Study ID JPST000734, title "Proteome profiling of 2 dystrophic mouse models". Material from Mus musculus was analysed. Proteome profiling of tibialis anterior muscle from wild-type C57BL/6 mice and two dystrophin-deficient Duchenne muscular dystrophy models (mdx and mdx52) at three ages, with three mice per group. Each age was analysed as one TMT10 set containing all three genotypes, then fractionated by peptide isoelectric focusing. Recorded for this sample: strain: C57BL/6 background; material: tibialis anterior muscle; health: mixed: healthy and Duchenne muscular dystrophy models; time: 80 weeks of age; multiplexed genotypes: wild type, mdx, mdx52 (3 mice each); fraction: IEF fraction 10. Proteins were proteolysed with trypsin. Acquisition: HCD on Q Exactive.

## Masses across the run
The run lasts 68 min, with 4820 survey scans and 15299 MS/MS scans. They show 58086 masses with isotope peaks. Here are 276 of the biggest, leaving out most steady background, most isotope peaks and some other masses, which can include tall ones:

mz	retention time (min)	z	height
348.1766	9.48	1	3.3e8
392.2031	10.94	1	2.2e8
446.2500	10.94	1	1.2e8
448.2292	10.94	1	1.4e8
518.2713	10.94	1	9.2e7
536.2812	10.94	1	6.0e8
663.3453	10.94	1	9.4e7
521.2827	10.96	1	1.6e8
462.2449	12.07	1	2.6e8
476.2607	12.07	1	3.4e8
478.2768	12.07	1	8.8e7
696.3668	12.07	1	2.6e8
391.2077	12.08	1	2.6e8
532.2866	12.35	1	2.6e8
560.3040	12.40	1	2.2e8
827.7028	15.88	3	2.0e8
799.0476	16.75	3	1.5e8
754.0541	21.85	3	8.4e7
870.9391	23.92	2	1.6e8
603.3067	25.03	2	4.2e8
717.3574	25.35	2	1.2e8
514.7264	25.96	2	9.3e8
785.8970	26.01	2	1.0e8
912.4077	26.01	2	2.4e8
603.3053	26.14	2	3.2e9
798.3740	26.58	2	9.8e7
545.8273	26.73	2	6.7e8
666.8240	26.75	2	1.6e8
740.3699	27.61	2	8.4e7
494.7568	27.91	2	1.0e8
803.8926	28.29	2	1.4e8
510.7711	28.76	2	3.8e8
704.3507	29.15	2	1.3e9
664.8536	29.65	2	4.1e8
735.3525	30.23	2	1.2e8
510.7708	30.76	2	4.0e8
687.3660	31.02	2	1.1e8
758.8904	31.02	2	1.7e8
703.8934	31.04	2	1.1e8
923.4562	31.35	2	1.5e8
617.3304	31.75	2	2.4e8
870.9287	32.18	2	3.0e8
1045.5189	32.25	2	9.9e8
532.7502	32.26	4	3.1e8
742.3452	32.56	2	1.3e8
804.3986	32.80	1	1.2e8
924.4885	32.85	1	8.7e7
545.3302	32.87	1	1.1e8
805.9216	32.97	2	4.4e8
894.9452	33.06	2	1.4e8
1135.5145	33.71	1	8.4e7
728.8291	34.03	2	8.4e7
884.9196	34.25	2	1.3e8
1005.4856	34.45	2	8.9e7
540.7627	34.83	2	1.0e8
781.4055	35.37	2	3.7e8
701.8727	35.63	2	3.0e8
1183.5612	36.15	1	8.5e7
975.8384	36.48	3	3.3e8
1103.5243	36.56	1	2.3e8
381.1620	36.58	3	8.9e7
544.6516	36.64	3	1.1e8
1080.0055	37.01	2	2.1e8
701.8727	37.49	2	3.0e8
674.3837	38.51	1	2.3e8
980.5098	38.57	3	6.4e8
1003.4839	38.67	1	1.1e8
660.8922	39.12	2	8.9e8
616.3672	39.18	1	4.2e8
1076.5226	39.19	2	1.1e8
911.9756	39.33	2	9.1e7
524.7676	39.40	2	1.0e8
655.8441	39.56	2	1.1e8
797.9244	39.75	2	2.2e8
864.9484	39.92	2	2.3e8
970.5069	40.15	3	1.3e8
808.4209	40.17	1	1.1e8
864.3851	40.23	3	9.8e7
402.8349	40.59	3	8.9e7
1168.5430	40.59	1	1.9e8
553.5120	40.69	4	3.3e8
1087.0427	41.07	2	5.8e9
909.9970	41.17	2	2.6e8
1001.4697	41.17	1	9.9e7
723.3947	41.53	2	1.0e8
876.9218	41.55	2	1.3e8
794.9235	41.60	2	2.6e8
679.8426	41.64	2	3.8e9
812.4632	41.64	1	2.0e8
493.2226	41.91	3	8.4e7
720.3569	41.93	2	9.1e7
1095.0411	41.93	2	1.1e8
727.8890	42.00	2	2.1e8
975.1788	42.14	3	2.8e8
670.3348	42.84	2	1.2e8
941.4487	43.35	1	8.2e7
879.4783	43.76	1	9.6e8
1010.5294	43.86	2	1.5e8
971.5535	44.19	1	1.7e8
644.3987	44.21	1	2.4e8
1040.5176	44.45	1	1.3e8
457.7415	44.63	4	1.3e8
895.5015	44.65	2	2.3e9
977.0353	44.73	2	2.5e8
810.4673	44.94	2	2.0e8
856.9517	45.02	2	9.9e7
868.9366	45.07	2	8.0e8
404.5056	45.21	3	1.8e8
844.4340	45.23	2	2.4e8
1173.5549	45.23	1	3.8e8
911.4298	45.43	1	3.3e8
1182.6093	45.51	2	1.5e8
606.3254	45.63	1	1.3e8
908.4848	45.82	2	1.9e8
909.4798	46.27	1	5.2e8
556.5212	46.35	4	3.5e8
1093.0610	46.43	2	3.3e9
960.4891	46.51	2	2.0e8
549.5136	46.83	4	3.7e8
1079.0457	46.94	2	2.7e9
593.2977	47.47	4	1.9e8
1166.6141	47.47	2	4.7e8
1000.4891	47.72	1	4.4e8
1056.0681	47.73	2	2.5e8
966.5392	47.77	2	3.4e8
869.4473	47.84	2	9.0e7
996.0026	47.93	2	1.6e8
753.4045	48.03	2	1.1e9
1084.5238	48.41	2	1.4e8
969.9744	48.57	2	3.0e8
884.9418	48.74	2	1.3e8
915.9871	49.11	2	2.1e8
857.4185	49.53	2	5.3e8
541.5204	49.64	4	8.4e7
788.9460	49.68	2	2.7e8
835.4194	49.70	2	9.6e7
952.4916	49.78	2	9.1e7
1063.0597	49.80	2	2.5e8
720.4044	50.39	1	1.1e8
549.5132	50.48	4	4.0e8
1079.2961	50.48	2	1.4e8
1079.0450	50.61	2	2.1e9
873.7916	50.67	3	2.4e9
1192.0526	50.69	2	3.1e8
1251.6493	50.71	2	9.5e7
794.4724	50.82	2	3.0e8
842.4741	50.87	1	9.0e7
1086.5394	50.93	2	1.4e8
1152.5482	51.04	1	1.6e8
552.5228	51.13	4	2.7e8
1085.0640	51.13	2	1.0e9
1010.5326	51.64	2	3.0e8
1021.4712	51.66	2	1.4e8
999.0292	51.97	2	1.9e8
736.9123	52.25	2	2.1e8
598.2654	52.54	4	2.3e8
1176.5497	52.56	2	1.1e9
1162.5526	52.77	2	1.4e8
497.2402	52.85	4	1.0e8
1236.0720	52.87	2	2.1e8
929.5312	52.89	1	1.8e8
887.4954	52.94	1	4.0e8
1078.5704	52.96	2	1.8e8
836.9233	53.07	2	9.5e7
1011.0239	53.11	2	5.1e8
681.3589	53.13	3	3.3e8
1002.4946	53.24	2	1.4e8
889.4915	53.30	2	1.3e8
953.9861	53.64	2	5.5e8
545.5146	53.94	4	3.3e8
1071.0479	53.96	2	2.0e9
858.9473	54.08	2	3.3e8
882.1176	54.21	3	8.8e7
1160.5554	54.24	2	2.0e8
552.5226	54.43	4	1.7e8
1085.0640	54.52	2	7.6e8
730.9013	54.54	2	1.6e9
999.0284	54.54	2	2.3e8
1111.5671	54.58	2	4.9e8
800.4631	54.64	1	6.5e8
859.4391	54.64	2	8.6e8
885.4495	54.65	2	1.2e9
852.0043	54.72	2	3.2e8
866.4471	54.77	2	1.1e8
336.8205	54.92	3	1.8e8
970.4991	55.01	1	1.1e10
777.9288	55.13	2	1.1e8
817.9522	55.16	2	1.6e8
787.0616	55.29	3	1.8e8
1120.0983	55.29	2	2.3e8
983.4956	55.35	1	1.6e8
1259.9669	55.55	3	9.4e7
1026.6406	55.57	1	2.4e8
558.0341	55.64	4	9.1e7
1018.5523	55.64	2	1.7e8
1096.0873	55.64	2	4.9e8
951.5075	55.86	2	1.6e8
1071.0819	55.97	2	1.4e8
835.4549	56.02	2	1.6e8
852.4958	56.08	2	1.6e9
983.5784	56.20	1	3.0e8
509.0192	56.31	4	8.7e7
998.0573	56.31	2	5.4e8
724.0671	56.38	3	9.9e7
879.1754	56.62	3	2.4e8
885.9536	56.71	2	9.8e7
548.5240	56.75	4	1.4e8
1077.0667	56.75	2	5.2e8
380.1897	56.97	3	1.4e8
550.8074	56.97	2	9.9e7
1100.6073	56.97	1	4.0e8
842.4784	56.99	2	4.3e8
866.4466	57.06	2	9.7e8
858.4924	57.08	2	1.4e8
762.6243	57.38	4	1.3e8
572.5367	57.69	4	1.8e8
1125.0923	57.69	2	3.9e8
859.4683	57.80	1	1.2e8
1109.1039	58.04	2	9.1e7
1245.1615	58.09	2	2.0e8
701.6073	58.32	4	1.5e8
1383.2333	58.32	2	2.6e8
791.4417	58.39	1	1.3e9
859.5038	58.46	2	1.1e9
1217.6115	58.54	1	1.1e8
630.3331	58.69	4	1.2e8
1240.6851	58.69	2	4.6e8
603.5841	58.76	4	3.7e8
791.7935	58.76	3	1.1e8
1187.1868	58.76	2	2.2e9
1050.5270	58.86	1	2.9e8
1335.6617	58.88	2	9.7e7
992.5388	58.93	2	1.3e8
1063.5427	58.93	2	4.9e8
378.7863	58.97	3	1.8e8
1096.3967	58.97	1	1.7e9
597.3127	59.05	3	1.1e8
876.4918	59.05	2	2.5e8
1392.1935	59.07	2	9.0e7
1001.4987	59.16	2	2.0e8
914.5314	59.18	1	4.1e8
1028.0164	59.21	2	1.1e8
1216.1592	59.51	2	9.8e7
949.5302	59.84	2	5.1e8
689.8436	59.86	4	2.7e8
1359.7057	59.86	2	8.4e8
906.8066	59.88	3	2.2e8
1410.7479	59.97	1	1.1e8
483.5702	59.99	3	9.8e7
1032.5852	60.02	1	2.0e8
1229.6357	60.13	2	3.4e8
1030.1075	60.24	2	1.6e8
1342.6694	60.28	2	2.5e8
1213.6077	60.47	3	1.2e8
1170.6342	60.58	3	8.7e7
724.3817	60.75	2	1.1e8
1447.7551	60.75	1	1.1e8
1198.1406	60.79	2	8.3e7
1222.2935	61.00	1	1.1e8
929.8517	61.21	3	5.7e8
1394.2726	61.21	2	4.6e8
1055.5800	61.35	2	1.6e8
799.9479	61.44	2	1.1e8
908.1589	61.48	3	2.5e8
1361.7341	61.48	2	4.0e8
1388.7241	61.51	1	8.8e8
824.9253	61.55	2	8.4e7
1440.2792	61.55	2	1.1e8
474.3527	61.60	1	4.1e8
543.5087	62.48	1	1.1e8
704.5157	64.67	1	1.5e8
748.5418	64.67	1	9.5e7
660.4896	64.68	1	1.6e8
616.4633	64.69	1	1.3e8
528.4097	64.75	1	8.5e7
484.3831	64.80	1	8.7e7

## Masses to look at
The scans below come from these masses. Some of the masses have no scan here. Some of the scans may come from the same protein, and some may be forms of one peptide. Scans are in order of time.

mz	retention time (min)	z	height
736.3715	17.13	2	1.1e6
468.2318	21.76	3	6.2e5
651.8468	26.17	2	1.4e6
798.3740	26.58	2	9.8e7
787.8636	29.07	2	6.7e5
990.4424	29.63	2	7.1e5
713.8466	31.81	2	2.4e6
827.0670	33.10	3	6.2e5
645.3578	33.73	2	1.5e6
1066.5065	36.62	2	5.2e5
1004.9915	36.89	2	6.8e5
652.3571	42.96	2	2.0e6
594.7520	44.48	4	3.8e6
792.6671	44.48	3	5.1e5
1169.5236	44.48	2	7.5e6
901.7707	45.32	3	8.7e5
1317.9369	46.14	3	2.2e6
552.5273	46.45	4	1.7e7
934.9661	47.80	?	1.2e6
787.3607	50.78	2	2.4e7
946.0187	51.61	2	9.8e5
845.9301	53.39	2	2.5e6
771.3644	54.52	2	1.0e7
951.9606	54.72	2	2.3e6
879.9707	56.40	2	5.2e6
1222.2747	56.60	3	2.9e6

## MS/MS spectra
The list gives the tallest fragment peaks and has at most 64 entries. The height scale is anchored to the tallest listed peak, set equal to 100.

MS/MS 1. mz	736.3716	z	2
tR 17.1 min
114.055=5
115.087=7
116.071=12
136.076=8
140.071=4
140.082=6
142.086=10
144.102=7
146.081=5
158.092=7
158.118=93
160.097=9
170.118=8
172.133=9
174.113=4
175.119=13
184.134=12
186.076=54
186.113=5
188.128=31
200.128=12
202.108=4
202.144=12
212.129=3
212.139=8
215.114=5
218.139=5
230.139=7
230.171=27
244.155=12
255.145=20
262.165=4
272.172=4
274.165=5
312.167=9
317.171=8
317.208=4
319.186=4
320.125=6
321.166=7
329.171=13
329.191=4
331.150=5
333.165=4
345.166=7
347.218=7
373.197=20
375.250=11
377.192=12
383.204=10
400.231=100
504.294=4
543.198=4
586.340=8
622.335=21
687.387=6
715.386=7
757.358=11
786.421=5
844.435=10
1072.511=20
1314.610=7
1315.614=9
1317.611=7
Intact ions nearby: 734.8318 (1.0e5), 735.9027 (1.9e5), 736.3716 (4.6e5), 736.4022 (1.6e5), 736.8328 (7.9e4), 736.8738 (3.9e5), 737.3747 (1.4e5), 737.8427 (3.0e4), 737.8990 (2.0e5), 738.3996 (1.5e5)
Marked peaks: {"y1": 175.119, "y2": 272.172, "y3": 329.191, "y4": 400.231, "y9": 757.358, "y11++": 622.335, "b1": 114.055, "b3": 586.340, "b4": 715.386, "b5": 786.421, "b9": 1072.511, "y1-NH3": 158.092, "y2-NH3": 255.145, "y3-NH3": 312.167, "y4-NH3": 383.204, "a4": 687.387, "cleaved tag": 230.171}
Proposed peptide: [Acetyl]-ADK[TMT6plex]EAGGGDAGPR
Confidence: very strong, 99%
Protein: Heat shock 70 kDa protein 12A (Hspa12a, Q8K0U4)

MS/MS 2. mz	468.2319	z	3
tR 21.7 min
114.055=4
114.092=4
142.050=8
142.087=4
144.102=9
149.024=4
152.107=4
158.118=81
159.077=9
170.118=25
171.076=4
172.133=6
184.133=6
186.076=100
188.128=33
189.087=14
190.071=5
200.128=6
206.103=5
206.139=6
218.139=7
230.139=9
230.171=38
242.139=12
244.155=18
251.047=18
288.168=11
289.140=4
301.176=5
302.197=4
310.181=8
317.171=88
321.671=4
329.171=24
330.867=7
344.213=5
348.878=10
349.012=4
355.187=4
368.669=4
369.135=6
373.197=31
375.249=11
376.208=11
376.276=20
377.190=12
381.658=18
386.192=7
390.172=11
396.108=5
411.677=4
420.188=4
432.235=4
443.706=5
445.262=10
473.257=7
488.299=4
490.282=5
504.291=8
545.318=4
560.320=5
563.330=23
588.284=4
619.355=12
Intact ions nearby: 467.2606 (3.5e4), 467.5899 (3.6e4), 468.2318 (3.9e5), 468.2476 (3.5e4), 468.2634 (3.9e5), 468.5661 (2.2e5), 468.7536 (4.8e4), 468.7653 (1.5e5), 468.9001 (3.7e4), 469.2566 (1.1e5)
Marked peaks: {"y1": 376.276, "y3++": 321.671, "y4++": 386.192, "y5++": 443.706, "y4-H2O++": 377.190, "cleaved tag": 230.171}
Proposed peptide: [TMT6plex]-GTEDEVEK[TMT6plex], carrying a calcium ion in place of two protons (+37.947 Da) at an undetermined site
Confidence: very weak, 25%
Protein: Tropomyosin beta chain (Tpm2, P58774), if the peptide is right

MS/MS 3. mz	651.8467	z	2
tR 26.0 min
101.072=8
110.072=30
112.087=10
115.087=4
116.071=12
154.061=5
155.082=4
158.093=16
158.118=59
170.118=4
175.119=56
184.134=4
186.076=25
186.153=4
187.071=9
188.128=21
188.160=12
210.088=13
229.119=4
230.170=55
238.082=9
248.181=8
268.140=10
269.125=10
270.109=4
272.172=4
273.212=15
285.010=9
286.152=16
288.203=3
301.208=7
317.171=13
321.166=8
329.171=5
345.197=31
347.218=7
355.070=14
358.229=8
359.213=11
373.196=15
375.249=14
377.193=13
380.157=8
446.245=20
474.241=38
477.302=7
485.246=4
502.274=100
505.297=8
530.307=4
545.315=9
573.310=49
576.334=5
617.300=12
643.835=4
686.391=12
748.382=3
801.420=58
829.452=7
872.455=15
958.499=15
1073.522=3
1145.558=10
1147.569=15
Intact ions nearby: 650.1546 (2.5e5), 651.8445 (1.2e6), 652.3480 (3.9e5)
Marked peaks: {"y1": 175.119, "y4": 502.274, "y5": 617.300, "y7": 829.452, "y8": 958.499, "b1": 345.197, "b2": 474.241, "b3": 573.310, "b4": 686.391, "b5": 801.420, "b6": 872.455, "y1-NH3": 158.093, "y2-NH3": 286.152, "y4-NH3": 485.246, "a2": 446.245, "a3": 545.315, "int(DA)": 187.071, "int(EV)": 229.119, "immonium Q": 101.072, "immonium R-NH3": 112.087, "cleaved tag": 230.170}
Proposed peptide: [TMT6plex]-DEVLDAQQR
Confidence: very strong, 99%
Protein: Nitric oxide synthase 3 (Nos3, P70313)

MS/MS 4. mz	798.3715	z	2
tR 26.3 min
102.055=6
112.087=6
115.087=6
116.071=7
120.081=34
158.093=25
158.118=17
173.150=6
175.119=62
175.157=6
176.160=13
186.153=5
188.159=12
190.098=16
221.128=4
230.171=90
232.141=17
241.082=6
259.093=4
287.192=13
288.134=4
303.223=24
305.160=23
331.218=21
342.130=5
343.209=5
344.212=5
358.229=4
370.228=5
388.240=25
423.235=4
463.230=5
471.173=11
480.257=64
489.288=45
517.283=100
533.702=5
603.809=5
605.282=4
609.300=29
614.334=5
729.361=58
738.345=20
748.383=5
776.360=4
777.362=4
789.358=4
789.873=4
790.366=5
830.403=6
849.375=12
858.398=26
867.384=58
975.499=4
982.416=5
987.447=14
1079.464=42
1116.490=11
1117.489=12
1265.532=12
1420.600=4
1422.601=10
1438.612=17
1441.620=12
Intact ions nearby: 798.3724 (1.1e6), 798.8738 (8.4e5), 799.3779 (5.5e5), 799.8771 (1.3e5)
Marked peaks: {"y1": 175.119, "y3": 423.235, "y4": 480.257, "y5": 609.300, "y6": 738.345, "y7": 867.384, "y8": 982.416, "y9": 1079.464, "y11": 1265.532, "b1": 331.218, "b2": 388.240, "b3": 517.283, "b4": 614.334, "b5": 729.361, "b6": 858.398, "b7": 987.447, "b8": 1116.490, "y1-NH3": 158.093, "y2-NH3": 305.160, "y4-NH3": 463.230, "y7-H2O": 849.375, "b2-H2O": 370.228, "a1": 303.223, "a3": 489.288, "int(EE-H2O)": 241.082, "int(EE)": 259.093, "int(EPD)": 342.130, "int(EPDE)": 471.173, "immonium E": 102.055, "immonium R-NH3": 112.087, "immonium F": 120.081, "cleaved tag": 230.171, "b8 isotope": 1117.489}
Proposed peptide: [TMT6plex]-TGEPDEEEGTFR
Confidence: very strong, 99%
Protein: Phospholemman (Fxyd1, Q9Z239)

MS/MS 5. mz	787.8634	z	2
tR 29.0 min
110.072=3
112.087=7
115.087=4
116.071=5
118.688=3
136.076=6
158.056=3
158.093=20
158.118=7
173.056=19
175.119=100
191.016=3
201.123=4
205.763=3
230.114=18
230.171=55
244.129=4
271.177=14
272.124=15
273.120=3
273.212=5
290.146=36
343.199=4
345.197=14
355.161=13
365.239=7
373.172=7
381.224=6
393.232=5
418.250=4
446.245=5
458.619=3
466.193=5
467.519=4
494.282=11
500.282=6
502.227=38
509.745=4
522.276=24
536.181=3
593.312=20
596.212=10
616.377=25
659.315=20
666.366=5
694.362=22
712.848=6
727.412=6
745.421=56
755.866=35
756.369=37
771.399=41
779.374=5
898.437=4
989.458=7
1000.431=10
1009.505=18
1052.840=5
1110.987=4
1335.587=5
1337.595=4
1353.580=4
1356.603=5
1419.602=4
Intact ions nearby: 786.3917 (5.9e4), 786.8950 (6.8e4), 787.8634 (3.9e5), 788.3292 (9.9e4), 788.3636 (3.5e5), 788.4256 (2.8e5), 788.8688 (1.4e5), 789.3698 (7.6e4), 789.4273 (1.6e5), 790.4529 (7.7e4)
Marked peaks: {"y1": 175.119, "y2": 290.146, "b1": 393.232, "b2": 522.276, "b3": 593.312, "b4": 694.362, "b7": 1009.505, "y1-NH3": 158.093, "y2-NH3": 273.120, "y4-CH4SO": 502.227, "y9-CH4SO": 989.458, "a1": 365.239, "a2": 494.282, "a4": 666.366, "precursor-CH4SO++": 755.866, "immonium R-NH3": 112.087, "immonium Y": 136.076, "cleaved tag": 230.171, "precursor-CH4SO++ isotope": 756.369}
Proposed peptide: [TMT6plex]-YEATISDM[Oxidation]EDR
Confidence: very strong, 99%
Protein: Myosin-14 (Myh14, Q6URW6)

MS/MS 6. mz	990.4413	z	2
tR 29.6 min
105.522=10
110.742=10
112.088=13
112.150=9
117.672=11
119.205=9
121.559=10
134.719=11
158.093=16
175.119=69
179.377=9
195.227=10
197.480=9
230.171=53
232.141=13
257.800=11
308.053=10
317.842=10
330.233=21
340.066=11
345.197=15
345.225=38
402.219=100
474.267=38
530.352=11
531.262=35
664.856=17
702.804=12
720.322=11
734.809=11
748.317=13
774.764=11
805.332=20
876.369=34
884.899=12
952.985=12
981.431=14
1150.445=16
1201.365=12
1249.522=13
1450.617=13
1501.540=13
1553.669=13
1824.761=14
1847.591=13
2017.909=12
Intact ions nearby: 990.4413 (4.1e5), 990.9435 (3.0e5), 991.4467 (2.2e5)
Marked peaks: {"y1": 175.119, "y2": 232.141, "y3": 345.225, "y4": 474.267, "b2": 402.219, "b3": 531.262, "b5": 748.317, "b6": 805.332, "b7": 876.369, "b10": 1150.445, "b11": 1249.522, "y1-NH3": 158.093, "a5": 720.322, "precursor-H2O++": 981.431, "immonium R-NH3": 112.088, "cleaved tag": 230.171}
Proposed peptide: [TMT6plex]-GDEGC[Carbamidomethyl]GAC[Carbamidomethyl]GGVQEELGR
Confidence: very strong, 99%
Protein: EMILIN-1 (Emilin1, Q99K41)

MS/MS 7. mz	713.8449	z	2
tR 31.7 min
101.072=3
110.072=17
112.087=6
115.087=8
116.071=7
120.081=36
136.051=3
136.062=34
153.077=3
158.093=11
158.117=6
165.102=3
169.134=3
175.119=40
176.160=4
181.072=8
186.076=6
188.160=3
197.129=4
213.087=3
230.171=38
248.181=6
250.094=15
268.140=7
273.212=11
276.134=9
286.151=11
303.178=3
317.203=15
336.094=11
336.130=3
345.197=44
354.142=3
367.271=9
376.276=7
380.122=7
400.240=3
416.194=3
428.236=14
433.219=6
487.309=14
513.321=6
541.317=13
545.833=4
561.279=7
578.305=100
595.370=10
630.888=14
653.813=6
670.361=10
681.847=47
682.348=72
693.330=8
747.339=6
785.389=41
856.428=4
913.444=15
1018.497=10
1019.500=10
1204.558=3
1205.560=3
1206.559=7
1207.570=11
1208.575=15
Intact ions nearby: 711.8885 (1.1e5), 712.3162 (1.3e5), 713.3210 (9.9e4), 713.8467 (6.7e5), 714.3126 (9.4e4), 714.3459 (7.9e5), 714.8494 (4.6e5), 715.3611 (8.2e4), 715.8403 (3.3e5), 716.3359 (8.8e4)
Marked peaks: {"y1": 175.119, "y2": 303.178, "y5": 578.305, "y6": 693.330, "b1": 345.197, "y1-NH3": 158.093, "y2-NH3": 286.151, "y3-NH3": 433.219, "y5-NH3": 561.279, "y9-CH4SO": 1018.497, "b2-CH4SO": 428.236, "b3-CH4SO": 541.317, "b4-CH4SO": 670.361, "b5-CH4SO": 785.389, "b6-CH4SO": 856.428, "b7-CH4SO": 913.444, "a1": 317.203, "precursor-CH4SO++": 681.847, "int(AGF)": 276.134, "immonium Q": 101.072, "immonium R-NH3": 112.087, "immonium F": 120.081, "cleaved tag": 230.171, "precursor-CH4SO++ isotope": 682.348, "y9-CH4SO isotope": 1019.500}
Proposed peptide: [TMT6plex]-DM[Oxidation]IEDAGFQR
Confidence: very strong, 98%
Protein: 2-methoxy-6-polyprenyl-1,4-benzoquinol methylase, mitochondrial (Coq5, Q9CXI0)

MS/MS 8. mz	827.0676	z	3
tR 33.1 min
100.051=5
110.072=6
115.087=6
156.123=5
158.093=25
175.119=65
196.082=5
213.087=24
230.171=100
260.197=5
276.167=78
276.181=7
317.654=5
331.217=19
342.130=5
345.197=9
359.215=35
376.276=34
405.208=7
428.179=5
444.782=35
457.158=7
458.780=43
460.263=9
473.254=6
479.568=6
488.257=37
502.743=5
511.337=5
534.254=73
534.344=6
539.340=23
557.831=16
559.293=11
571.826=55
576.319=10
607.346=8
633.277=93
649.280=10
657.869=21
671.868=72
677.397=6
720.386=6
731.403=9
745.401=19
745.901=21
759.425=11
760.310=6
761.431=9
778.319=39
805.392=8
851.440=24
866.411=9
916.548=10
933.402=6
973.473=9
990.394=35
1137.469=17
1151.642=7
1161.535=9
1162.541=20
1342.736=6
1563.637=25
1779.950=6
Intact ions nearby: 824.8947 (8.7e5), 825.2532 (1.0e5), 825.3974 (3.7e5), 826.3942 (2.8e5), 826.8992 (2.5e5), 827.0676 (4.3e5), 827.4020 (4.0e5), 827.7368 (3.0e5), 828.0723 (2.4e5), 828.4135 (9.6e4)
Marked peaks: {"y1": 175.119, "y2": 276.167, "y3": 405.208, "y4": 534.254, "y5": 649.280, "y6": 778.319, "y8": 990.394, "y9": 1137.469, "y13": 1563.637, "b1": 359.215, "b2": 488.257, "b3": 559.293, "b4": 916.548, "b4++": 458.780, "b6++": 571.826, "b7++": 607.346, "b8": 1342.736, "b8++": 671.868, "b9++": 745.401, "b11++": 851.440, "b13++": 973.473, "y1-NH3": 158.093, "y6-H2O": 760.310, "a1": 331.217, "a2": 460.263, "int(PD)": 213.087, "int(PDE)": 342.130, "int(PDED)": 457.158, "cleaved tag": 230.171, "b9++ isotope": 745.901}
Proposed peptide: [TMT6plex]-EEAK[TMT6plex]PEAEFPDEDEETR
Confidence: very strong, 99%
Protein: RNA-binding protein 33 (Rbm33, Q9CXK9)

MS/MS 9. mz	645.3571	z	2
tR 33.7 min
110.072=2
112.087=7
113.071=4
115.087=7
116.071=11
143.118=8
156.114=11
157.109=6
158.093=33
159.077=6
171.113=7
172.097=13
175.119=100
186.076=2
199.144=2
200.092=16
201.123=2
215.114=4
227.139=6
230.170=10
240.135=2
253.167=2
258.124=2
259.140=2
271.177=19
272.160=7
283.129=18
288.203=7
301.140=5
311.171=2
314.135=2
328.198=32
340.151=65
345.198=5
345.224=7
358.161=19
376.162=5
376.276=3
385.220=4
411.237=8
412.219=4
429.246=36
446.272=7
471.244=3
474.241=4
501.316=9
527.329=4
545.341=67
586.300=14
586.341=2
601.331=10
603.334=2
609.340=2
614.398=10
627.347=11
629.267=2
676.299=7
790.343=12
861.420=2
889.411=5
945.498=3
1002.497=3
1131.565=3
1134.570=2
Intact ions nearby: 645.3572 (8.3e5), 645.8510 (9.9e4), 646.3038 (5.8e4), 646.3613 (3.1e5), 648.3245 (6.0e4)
Marked peaks: {"y1": 175.119, "y2": 288.203, "y5": 614.398, "y8": 945.498, "b1": 345.198, "b2": 474.241, "b4": 676.299, "b5": 790.343, "b6": 889.411, "b7": 1002.497, "y1-H2O": 157.109, "y1-NH3": 158.093, "y2-NH3": 271.177, "a6": 861.420, "immonium R-NH3": 112.087, "cleaved tag": 230.170}
Proposed peptide: [TMT6plex]-DESDNVLIR
Confidence: strong, 90%
Protein: Mitochondrial import inner membrane translocase subunit TIM44 (Timm44, O35857)

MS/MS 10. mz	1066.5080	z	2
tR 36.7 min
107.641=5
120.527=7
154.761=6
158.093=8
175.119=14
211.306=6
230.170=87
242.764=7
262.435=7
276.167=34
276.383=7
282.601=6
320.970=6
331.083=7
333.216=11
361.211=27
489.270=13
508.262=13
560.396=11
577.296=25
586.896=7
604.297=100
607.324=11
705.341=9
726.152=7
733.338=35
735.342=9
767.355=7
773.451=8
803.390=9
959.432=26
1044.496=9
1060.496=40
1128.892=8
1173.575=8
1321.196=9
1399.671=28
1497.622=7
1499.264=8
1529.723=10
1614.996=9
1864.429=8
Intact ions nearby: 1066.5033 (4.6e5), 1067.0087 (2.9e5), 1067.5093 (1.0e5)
Marked peaks: {"y1": 175.119, "y2": 276.167, "y5": 577.296, "y7": 803.390, "y10": 1060.496, "y11": 1173.575, "y13": 1399.671, "b1": 361.211, "b2": 489.270, "b3": 604.297, "b4": 733.338, "b6": 959.432, "y1-NH3": 158.093, "a1": 333.216, "a4": 705.341, "cleaved tag": 230.170}
Proposed peptide: [TMT6plex]-MQDEPELP[Oxidation]GSPEATETR
Confidence: moderate, 70%
Protein: Junctional sarcoplasmic reticulum protein 1 (Jsrp1, Q3MI48), if the peptide is right

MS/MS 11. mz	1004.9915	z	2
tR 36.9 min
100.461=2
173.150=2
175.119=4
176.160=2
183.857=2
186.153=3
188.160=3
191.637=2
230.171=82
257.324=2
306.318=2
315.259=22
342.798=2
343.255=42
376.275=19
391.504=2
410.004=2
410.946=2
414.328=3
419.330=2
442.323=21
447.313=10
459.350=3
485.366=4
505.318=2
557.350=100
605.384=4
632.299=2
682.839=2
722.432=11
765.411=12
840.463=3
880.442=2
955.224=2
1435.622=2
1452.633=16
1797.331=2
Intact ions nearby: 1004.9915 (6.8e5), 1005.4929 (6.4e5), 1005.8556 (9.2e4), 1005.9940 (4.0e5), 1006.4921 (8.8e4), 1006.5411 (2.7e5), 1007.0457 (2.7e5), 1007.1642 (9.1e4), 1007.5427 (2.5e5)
Marked peaks: {"y1": 376.275, "y2": 447.313, "y4": 605.384, "y5": 765.411, "y6": 880.442, "y11": 1452.633, "b1": 343.255, "b2": 442.323, "b3": 557.350, "b6": 840.463, "a1": 315.259, "a2": 414.328, "cleaved tag": 230.171}
Proposed peptide: [TMT6plex]-LVDPGEEC[Carbamidomethyl]DC[Carbamidomethyl]GTAK[TMT6plex]
Confidence: very strong, 99%
Protein: Disintegrin and metalloproteinase domain-containing protein 9 (Adam9, Q61072)

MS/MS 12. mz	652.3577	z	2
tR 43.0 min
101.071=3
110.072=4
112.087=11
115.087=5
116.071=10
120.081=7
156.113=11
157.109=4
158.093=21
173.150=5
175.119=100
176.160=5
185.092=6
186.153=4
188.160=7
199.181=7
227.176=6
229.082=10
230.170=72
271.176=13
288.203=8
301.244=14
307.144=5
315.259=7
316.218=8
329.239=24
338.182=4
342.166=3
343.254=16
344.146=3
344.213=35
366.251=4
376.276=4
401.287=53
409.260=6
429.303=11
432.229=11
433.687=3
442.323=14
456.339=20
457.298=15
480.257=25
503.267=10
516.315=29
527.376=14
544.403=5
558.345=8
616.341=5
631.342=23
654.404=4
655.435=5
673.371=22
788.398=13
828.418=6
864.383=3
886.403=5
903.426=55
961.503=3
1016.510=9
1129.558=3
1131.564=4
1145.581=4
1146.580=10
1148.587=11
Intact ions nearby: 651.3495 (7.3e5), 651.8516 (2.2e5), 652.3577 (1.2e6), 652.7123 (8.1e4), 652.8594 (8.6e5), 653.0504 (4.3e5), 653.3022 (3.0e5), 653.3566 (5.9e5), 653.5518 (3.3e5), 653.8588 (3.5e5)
Marked peaks: {"y1": 175.119, "y2": 288.203, "y4": 516.315, "y5": 631.342, "b3": 457.298, "b4": 558.345, "b5": 673.371, "b6": 788.398, "b8": 1016.510, "y1-H2O": 157.109, "y1-NH3": 158.093, "y2-NH3": 271.176, "a3": 429.303, "int(DEV)": 344.146, "immonium R-NH3": 112.087, "cleaved tag": 230.170}
Proposed peptide: [TMT6plex]-GAVTDDEVIR
Confidence: very strong, 99%
Protein: THO complex subunit 7 homolog (Thoc7, Q7TMY4)

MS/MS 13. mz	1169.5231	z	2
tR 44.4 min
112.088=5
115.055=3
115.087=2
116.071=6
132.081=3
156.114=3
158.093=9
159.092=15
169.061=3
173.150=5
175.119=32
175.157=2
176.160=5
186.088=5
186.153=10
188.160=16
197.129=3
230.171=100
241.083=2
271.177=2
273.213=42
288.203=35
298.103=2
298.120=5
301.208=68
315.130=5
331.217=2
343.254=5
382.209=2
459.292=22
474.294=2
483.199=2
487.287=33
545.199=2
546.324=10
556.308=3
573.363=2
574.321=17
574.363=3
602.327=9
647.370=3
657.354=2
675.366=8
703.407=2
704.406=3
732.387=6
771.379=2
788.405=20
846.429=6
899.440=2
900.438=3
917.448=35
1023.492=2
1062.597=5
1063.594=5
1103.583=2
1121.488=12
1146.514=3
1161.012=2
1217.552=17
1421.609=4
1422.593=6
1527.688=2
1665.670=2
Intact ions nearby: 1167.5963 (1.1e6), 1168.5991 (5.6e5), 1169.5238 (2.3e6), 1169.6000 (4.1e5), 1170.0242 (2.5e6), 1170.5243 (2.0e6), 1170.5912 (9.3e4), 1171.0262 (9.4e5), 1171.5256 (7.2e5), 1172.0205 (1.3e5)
Marked peaks: {"y1": 175.119, "y2": 288.203, "y5": 602.327, "y6": 788.405, "y7": 917.448, "y10": 1146.514, "y11": 1217.552, "b1": 301.208, "b2": 487.287, "b3": 574.321, "b4": 675.366, "b5": 732.387, "b6": 846.429, "b8": 1121.488, "y1-NH3": 158.093, "y2-NH3": 271.177, "y6-NH3": 771.379, "y7-H2O": 899.440, "b3-H2O": 556.308, "b4-H2O": 657.354, "a1": 273.213, "a2": 459.292, "a3": 546.324, "a4": 647.370, "precursor-NH3++": 1161.012, "int(GQ)": 186.088, "int(GQE)": 315.130, "immonium R-NH3": 112.088, "immonium W": 159.092, "cleaved tag": 230.171}
Proposed peptide: [TMT6plex]-AWSTGNC[Carbamidomethyl]DAGGDEWGQEIR
Confidence: very strong, 99%
Protein: Serine/threonine-protein phosphatase CPPED1 (Cpped1, Q8BFS6)

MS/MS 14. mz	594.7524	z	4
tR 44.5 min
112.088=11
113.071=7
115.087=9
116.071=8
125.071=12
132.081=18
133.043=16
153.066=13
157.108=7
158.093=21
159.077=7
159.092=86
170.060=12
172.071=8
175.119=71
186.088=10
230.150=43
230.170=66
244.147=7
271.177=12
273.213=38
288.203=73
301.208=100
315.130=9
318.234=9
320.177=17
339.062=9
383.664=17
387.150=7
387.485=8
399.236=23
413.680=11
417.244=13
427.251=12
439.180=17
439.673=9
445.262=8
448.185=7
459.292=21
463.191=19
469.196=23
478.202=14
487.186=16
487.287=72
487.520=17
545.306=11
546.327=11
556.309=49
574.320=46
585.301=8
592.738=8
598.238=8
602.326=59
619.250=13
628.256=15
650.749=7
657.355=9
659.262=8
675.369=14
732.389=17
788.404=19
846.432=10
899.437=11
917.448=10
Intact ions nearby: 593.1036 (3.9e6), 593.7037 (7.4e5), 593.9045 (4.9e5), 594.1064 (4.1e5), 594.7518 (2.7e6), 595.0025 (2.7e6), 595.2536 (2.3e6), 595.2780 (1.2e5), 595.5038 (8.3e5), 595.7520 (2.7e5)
Compared with scan 13, the neutral mass is about 37.95 Da heavier. The peaks in common include scan 13's b3, b4, b5, b6, y1, y2, y5 and y6.
Marked peaks: {"y1": 175.119, "y2": 288.203, "y3": 417.244, "y4": 545.306, "y5": 602.326, "y6": 788.404, "y7++": 478.202, "y10++": 592.738, "y11++": 628.256, "b1": 301.208, "b2": 487.287, "b3": 574.320, "b4": 675.369, "b5": 732.389, "b6": 846.432, "y1-H2O": 157.108, "y1-NH3": 158.093, "y2-NH3": 271.177, "y3-H2O": 399.236, "y5-NH3": 585.301, "y7-H2O++": 469.196, "y11-H2O++": 619.250, "b3-H2O": 556.309, "b4-H2O": 657.355, "a1": 273.213, "a2": 459.292, "a3": 546.327, "int(TG)": 159.077, "int(GN)": 172.071, "int(GQ)": 186.088, "int(GQE)": 315.130, "immonium R-NH3": 112.088, "immonium C(cam)": 133.043, "immonium W": 159.092, "cleaved tag": 230.170}
Proposed peptide: [TMT6plex]-AWSTGNC[Carbamidomethyl]DAGGDEWGQEIR with a calcium ion in place of two protons (+37.947 Da) (unlocalised)
Confidence: strong, 90%
Protein: Serine/threonine-protein phosphatase CPPED1 (Cpped1, Q8BFS6)

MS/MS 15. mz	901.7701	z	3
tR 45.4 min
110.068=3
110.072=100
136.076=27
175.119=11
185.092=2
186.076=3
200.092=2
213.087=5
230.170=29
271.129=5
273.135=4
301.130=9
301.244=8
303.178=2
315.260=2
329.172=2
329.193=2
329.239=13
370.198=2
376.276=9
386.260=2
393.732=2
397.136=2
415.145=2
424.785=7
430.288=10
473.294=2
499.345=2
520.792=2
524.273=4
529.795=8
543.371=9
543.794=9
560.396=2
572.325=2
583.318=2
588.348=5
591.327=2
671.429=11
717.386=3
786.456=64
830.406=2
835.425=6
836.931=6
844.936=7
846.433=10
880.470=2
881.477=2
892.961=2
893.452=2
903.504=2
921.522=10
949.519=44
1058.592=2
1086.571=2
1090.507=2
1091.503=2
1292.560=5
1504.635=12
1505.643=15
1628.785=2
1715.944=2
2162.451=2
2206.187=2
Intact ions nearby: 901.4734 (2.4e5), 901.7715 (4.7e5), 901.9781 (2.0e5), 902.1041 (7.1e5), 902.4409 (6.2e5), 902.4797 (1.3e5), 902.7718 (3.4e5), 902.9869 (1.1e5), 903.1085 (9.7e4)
Marked peaks: {"y1": 175.119, "y2": 303.178, "y5": 588.348, "y6": 717.386, "y7": 846.433, "y9": 1090.507, "y11": 1292.560, "y13": 1504.635, "b1": 329.239, "b2": 430.288, "b3": 543.371, "b4": 671.429, "b5": 786.456, "b6": 949.519, "b7": 1086.571, "b7++": 543.794, "b8-H2O++": 591.327, "a1": 301.244, "a6": 921.522, "int(PD-CO)": 185.092, "int(PD)": 213.087, "int(YH-CO)": 273.135, "int(YH)": 301.130, "int(PDSD)": 415.145, "immonium H": 110.072, "immonium Y": 136.076, "cleaved tag": 230.170, "y9 isotope": 1091.503, "y13 isotope": 1505.643}
Proposed peptide: [TMT6plex]-VTLQDYHLPDSDEDEETAIQR
Confidence: very strong, 99%
Protein: Abscission/NoCut checkpoint regulator (Zfyve19, Q9DAZ9)

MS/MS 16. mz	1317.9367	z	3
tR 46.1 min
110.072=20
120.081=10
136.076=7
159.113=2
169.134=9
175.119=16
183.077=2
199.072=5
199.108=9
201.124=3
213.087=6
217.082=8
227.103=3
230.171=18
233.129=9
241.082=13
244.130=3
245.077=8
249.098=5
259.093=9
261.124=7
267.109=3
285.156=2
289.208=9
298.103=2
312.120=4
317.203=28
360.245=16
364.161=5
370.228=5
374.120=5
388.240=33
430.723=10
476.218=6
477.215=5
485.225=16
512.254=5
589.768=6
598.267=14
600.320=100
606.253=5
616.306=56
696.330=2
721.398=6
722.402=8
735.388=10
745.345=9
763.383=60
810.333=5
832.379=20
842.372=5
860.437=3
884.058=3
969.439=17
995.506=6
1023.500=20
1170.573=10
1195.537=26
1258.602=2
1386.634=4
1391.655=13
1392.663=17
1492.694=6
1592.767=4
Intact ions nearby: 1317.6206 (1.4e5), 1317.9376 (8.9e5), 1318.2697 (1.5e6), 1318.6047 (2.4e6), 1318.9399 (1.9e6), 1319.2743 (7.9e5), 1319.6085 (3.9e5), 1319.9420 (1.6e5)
Marked peaks: {"y1": 175.119, "y5": 616.306, "y6": 745.345, "y7": 832.379, "y8": 969.439, "y8++": 485.225, "y10": 1195.537, "y10++": 598.267, "y12": 1391.655, "y12++": 696.330, "y13": 1492.694, "b1": 317.203, "b2": 388.240, "b4": 600.320, "b5": 763.383, "b6": 860.437, "b7": 1023.500, "b8": 1170.573, "b10": 1386.634, "y8-H2O++": 476.218, "b2-H2O": 370.228, "a1": 289.208, "a2": 360.245, "a5": 735.388, "a7": 995.506, "int(SE-H2O)": 199.072, "int(TP)": 199.108, "int(VT)": 201.124, "int(PD)": 213.087, "int(SE)": 217.082, "int(PE)": 227.103, "int(YP-CO)": 233.129, "int(EE-H2O)": 241.082, "int(DE)": 245.077, "int(EH-H2O)": 249.098, "int(EE)": 259.093, "int(YP)": 261.124, "int(EH)": 267.109, "int(PEH)": 364.161, "int(DEE)": 374.120, "immonium H": 110.072, "immonium F": 120.081, "immonium Y": 136.076, "cleaved tag": 230.171, "y12 isotope": 1392.663}
Proposed peptide: [TMT6plex]-SAPDYPYFSEADEEEAGSSVVTPVPEHSEPSQER
Confidence: strong, 90%
Protein: a variant or close relative of Cardiomyopathy-associated protein 5 (Cmya5, Q70KF4)

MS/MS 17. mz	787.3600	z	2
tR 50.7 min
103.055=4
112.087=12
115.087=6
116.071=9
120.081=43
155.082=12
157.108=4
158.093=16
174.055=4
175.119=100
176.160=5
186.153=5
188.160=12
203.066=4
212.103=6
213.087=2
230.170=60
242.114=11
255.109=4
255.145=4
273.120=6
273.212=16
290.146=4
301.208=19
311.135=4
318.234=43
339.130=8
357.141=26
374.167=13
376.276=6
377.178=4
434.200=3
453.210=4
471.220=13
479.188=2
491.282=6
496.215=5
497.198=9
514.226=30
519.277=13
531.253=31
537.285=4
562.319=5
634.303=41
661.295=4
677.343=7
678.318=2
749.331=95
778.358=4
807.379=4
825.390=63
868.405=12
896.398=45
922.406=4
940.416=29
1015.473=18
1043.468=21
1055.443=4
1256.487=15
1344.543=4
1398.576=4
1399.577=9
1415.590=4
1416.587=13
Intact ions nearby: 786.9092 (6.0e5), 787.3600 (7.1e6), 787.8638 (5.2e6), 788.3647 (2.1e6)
Marked peaks: {"y1": 175.119, "y2": 290.146, "y3": 377.178, "y4": 434.200, "y5": 531.253, "y6": 678.318, "y7": 825.390, "y8": 940.416, "y9": 1055.443, "b1": 301.208, "b2": 519.277, "b3": 634.303, "b4": 749.331, "b5": 896.398, "b6": 1043.468, "y1-H2O": 157.108, "y1-NH3": 158.093, "y2-NH3": 273.120, "y5-NH3": 514.226, "y6-NH3": 661.295, "y7-H2O": 807.379, "y8-H2O": 922.406, "y10-NH3": 1256.487, "a1": 273.212, "a2": 491.282, "a5": 868.405, "a6": 1015.473, "precursor-H2O++": 778.358, "int(PG)": 155.082, "int(SD)": 203.066, "int(PGS)": 242.114, "int(PGSD)": 357.141, "immonium R-NH3": 112.087, "immonium F": 120.081, "cleaved tag": 230.170}
Proposed peptide: [TMT6plex]-AW[Dioxidation]DDFFPGSDR
Confidence: strong, 90%
Protein: PRA1 family protein 3 (Arl6ip5, Q8R5J9)

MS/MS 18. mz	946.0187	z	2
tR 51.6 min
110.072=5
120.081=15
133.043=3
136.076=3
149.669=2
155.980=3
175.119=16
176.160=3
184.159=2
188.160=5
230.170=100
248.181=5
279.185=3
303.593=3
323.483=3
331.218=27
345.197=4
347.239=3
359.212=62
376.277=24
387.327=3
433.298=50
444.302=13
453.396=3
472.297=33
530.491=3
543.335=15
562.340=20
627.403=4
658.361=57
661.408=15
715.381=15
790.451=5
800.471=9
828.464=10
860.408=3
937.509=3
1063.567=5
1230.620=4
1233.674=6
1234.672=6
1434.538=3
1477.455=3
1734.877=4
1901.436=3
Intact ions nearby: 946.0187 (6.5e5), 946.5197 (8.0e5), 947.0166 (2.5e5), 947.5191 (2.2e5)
Marked peaks: {"y1": 376.277, "y2": 433.298, "y3": 562.340, "y4": 661.408, "y5": 790.451, "y7": 1063.567, "y9": 1233.674, "b1": 359.212, "b2": 472.297, "b3": 543.335, "b4": 658.361, "b5": 715.381, "b6": 828.464, "b9": 1230.620, "a1": 331.218, "a2": 444.302, "a6": 800.471, "precursor-NH3++": 937.509, "immonium C(cam)": 133.043, "cleaved tag": 230.170, "y9 isotope": 1234.672}
Proposed peptide: [TMT6plex]-EIADGLC[Carbamidomethyl]LEVEGK[TMT6plex]
Confidence: very strong, 99%
Protein: Translationally-controlled tumor protein (Tpt1, P63028)

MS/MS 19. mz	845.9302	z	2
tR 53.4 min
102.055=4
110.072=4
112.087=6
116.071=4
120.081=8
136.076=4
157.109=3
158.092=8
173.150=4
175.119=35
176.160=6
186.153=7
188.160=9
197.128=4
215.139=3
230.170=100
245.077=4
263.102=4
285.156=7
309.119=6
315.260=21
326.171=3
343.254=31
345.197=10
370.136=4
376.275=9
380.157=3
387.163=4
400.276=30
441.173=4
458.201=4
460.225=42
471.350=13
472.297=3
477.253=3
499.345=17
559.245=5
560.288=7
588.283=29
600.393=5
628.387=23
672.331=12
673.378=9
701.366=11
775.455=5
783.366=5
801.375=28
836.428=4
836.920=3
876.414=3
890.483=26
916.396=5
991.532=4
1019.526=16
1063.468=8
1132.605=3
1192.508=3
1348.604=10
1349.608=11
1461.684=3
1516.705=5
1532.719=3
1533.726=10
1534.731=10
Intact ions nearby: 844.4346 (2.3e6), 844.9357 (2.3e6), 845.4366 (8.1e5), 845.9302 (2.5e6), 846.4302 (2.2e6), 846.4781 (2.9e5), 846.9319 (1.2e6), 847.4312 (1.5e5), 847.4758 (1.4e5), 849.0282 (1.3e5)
Marked peaks: {"y1": 175.119, "y3": 387.163, "y4": 458.201, "y5": 559.245, "y6": 672.331, "y7": 801.375, "y8": 916.396, "y9": 1063.468, "y10": 1192.508, "y12": 1348.604, "b1": 343.254, "b2": 400.276, "b3": 499.345, "b4": 628.387, "b5": 775.455, "b6": 890.483, "b7": 1019.526, "b8": 1132.605, "y1-H2O": 157.109, "y1-NH3": 158.092, "y3-NH3": 370.136, "y4-NH3": 441.173, "y7-H2O": 783.366, "a1": 315.260, "a3": 471.350, "a4": 600.393, "a7": 991.532, "precursor-H2O++": 836.920, "int(IT-H2O)": 197.128, "int(IT)": 215.139, "int(DE)": 245.077, "int(FD)": 263.102, "immonium E": 102.055, "immonium R-NH3": 112.087, "immonium F": 120.081, "cleaved tag": 230.170, "y12 isotope": 1349.608}
Proposed peptide: [TMT6plex]-LGVEFDEITAD[Dehydrated]DR
Confidence: weak, 60%
Alternatives: [TMT6plex]-LGVEFDEITADD[Dehydrated]R (very weak, 25%)
Too few site-determining ions to place the modification firmly.
Protein: Fatty acid-binding protein, adipocyte (Fabp4, P04117)

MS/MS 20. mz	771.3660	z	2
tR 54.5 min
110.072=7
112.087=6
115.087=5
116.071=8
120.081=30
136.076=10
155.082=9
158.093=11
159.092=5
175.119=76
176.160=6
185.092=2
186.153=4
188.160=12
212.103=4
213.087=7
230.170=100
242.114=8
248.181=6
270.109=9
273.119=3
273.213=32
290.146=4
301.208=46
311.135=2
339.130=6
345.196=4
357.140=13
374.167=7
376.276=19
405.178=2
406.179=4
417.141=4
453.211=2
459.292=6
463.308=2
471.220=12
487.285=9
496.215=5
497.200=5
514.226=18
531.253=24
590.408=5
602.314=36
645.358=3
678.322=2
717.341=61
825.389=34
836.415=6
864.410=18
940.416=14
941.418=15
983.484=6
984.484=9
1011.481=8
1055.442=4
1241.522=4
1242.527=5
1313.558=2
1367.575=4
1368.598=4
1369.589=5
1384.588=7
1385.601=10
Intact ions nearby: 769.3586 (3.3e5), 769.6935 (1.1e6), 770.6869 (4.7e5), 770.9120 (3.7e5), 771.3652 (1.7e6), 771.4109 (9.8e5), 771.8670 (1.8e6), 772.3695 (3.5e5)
Relative to scan 17, the neutral mass is about 31.99 Da lighter. Shared peaks include scan 17's b1, y1, y2, y5, y6, y7, y8 and y9. Shifted by that mass: that scan's b2 to 487.285, b3 to 602.314, b4 to 717.341, b5 to 864.410, b6 to 1011.481.
Marked peaks: {"y1": 175.119, "y2": 290.146, "y5": 531.253, "y6": 678.322, "y7": 825.389, "y8": 940.416, "y9": 1055.442, "y10": 1241.522, "b1": 301.208, "b2": 487.285, "b3": 602.314, "b4": 717.341, "b5": 864.410, "b6": 1011.481, "y1-NH3": 158.093, "y2-NH3": 273.119, "y5-NH3": 514.226, "a1": 273.213, "a2": 459.292, "a5": 836.415, "a6": 983.484, "int(PG)": 155.082, "int(PGS)": 242.114, "int(PGSD)": 357.140, "int(WDD)": 417.141, "immonium R-NH3": 112.087, "immonium F": 120.081, "immonium W": 159.092, "cleaved tag": 230.170, "y8 isotope": 941.418, "y10 isotope": 1242.527}
Proposed peptide: [TMT6plex]-AWDDFFPGSDR
Confidence: very strong, 99%
Protein: PRA1 family protein 3 (Arl6ip5, Q8R5J9)

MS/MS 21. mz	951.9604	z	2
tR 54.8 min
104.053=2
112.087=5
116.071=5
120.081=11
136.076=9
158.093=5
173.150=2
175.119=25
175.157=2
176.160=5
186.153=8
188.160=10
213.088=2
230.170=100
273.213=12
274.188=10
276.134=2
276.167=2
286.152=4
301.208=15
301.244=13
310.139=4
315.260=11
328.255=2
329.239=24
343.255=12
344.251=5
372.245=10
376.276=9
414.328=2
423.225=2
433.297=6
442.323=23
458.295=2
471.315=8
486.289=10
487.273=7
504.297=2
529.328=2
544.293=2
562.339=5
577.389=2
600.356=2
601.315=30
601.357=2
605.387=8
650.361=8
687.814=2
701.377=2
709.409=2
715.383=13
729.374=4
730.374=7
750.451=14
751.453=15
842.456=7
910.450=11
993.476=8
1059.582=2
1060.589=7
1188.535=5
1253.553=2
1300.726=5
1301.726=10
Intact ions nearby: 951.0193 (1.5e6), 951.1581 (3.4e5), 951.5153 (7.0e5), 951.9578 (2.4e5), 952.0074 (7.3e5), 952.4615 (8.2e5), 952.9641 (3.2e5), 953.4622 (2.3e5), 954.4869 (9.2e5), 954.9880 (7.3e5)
Marked peaks: {"y1": 175.119, "y5": 650.361, "y7": 910.450, "y9": 1188.535, "b1": 343.255, "b2": 471.315, "b3": 600.356, "b4": 715.383, "b6": 993.476, "b8": 1253.553, "y1-NH3": 158.093, "y2-NH3": 286.152, "a1": 315.260, "immonium M": 104.053, "immonium R-NH3": 112.087, "immonium F": 120.081, "immonium Y": 136.076, "cleaved tag": 230.170}
Proposed peptide: [TMT6plex]-LQEDYDMESLFQR
Confidence: very strong, 99%
Protein: Leukocyte elastase inhibitor (Serpinb9, O08797)

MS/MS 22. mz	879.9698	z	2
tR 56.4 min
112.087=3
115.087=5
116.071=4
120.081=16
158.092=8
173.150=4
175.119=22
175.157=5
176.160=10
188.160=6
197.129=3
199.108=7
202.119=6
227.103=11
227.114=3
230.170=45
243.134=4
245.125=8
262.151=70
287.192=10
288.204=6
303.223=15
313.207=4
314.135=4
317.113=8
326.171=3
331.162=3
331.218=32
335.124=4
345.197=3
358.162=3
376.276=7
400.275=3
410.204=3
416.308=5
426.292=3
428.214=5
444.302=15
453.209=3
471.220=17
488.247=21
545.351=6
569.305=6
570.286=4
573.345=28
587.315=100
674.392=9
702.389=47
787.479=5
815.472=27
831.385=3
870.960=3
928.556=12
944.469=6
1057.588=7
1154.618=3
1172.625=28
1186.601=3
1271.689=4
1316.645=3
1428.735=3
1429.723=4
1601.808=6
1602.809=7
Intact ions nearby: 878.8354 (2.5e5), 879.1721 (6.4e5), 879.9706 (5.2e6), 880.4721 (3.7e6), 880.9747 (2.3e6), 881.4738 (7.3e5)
Marked peaks: {"y1": 175.119, "y2": 262.151, "y4": 488.247, "y5": 587.315, "y7": 831.385, "y8": 944.469, "y10": 1186.601, "b1": 331.218, "b2": 444.302, "b3": 573.345, "b4": 702.389, "b5": 815.472, "b6": 928.556, "b8": 1172.625, "b9": 1271.689, "y1-NH3": 158.092, "y2-NH3": 245.125, "y4-NH3": 471.220, "y5-H2O": 569.305, "y5-NH3": 570.286, "b2-H2O": 426.292, "b8-H2O": 1154.618, "a1": 303.223, "a2": 416.308, "a3": 545.351, "a4": 674.392, "a5": 787.479, "precursor-H2O++": 870.960, "int(VP)": 197.129, "int(PE-CO)": 199.108, "int(PE)": 227.103, "int(LE)": 243.134, "int(PES)": 314.135, "int(VPE)": 326.171, "int(LED)": 358.162, "immonium R-NH3": 112.087, "cleaved tag": 230.170}
Proposed peptide: [TMT6plex]-TLEEILEDVPESR
Confidence: very strong, 99%
Protein: Stimulator of interferon genes protein (Sting1, Q3TBT3)

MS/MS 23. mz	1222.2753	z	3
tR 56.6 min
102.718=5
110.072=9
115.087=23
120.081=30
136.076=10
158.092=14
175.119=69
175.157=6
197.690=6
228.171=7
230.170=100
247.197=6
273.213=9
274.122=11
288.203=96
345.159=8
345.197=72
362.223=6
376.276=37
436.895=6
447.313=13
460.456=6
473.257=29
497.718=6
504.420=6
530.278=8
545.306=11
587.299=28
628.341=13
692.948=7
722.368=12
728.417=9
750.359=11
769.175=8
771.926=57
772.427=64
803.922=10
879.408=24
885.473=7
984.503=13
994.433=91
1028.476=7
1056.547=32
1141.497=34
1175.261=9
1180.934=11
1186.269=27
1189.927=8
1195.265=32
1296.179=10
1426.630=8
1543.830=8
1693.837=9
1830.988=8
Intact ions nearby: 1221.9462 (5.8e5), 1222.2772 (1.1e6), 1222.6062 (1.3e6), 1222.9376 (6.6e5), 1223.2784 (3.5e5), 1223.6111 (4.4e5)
Marked peaks: {"y1": 175.119, "y2": 288.203, "y5": 545.306, "y13++": 803.922, "y16++": 984.503, "b1": 345.197, "b2": 473.257, "b3": 530.278, "b4": 587.299, "b5": 750.359, "b6": 879.408, "b7": 994.433, "b8": 1141.497, "b11": 1426.630, "y1-NH3": 158.092, "y6-CH4SO": 628.341, "y11-CH4SO": 1056.547, "y13-CH4SO++": 771.926, "a5": 722.368, "immonium F": 120.081, "immonium Y": 136.076, "cleaved tag": 230.170, "y13-CH4SO++ isotope": 772.427}
Proposed peptide: [TMT6plex]-DQGGYEDFVEGLRVFDK[TMT6plex]EGNGTVM[Oxidation]GAELR with an M+2 precursor
Confidence: weak, 50%
Alternatives: [TMT6plex]-DQGGYEDFVEGLRVFDK[TMT6plex]EGN[Deamidated]GTVM[Oxidation]GAELR with an M+1 precursor (weak, 45%)
The extra dalton could be deamidation or an isotope peak.
Protein: Myosin light chain 1/3, skeletal muscle isoform (Myl1, P05977)

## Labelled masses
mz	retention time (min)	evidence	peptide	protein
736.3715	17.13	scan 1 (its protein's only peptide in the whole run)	[Acetyl]-ADK[TMT6plex]EAGGGDAGPR	Hspa12a (rests on one peptide)
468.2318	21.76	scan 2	[TMT6plex]-GTEDEVEK[TMT6plex], carrying a calcium ion in place of two protons (+37.947 Da) at an undetermined site (only a guess)	Tpm2, if the peptide is right
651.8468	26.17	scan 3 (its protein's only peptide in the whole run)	[TMT6plex]-DEVLDAQQR	Nos3 (rests on one peptide)
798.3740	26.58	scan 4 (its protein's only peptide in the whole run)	[TMT6plex]-TGEPDEEEGTFR	Fxyd1 (rests on one peptide)
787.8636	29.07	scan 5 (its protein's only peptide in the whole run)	[TMT6plex]-YEATISDM[Oxidation]EDR	Myh14 (rests on one peptide)
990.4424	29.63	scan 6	[TMT6plex]-GDEGC[Carbamidomethyl]GAC[Carbamidomethyl]GGVQEELGR	Emilin1
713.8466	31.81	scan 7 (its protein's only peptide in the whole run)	[TMT6plex]-DM[Oxidation]IEDAGFQR	Coq5 (rests on one peptide)
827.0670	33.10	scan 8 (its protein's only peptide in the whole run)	[TMT6plex]-EEAK[TMT6plex]PEAEFPDEDEETR	Rbm33 (rests on one peptide)
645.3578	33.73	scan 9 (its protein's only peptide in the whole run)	[TMT6plex]-DESDNVLIR	Timm44 (rests on one peptide)
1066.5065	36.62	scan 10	[TMT6plex]-MQDEPELP[Oxidation]GSPEATETR (uncertain)	Jsrp1, if the peptide is right
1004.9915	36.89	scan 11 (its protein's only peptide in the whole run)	[TMT6plex]-LVDPGEEC[Carbamidomethyl]DC[Carbamidomethyl]GTAK[TMT6plex]	Adam9 (rests on one peptide)
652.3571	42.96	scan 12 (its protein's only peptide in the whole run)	[TMT6plex]-GAVTDDEVIR	Thoc7 (rests on one peptide)
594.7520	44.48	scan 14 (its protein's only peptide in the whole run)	[TMT6plex]-AWSTGNC[Carbamidomethyl]DAGGDEWGQEIR with a calcium ion in place of two protons (+37.947 Da); the site is not settled	Cpped1 (rests on one peptide)
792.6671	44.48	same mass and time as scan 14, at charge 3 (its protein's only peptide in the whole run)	[TMT6plex]-AWSTGNC[Carbamidomethyl]DAGGDEWGQEIR + a calcium ion in place of two protons (+37.947 Da) (site open)	Cpped1 (rests on one peptide)
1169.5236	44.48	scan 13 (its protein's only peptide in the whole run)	[TMT6plex]-AWSTGNC[Carbamidomethyl]DAGGDEWGQEIR	Cpped1 (rests on one peptide)
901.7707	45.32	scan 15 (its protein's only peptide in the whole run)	[TMT6plex]-VTLQDYHLPDSDEDEETAIQR	Zfyve19 (rests on one peptide)
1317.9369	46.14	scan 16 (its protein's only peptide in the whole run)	[TMT6plex]-SAPDYPYFSEADEEEAGSSVVTPVPEHSEPSQER	a variant or close relative of Cmya5 (rests on one peptide)
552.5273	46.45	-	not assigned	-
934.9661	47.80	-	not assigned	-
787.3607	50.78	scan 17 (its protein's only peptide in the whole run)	[TMT6plex]-AW[Dioxidation]DDFFPGSDR	Arl6ip5 (rests on one peptide)
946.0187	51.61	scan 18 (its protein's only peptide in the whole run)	[TMT6plex]-EIADGLC[Carbamidomethyl]LEVEGK[TMT6plex]	Tpt1 (rests on one peptide)
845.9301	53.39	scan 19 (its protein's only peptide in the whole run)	[TMT6plex]-LGVEFDEITAD[Dehydrated]DR (site uncertain)	Fabp4 (rests on one peptide)
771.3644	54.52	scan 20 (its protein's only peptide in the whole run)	[TMT6plex]-AWDDFFPGSDR	Arl6ip5 (rests on one peptide)
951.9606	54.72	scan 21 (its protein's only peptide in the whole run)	[TMT6plex]-LQEDYDMESLFQR	Serpinb9 (rests on one peptide)
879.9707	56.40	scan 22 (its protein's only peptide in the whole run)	[TMT6plex]-TLEEILEDVPESR	Sting1 (rests on one peptide)
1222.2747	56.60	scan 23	[TMT6plex]-DQGGYEDFVEGLRVFDK[TMT6plex]EGNGTVM[Oxidation]GAELR with an M+2 precursor (uncertain)	Myl1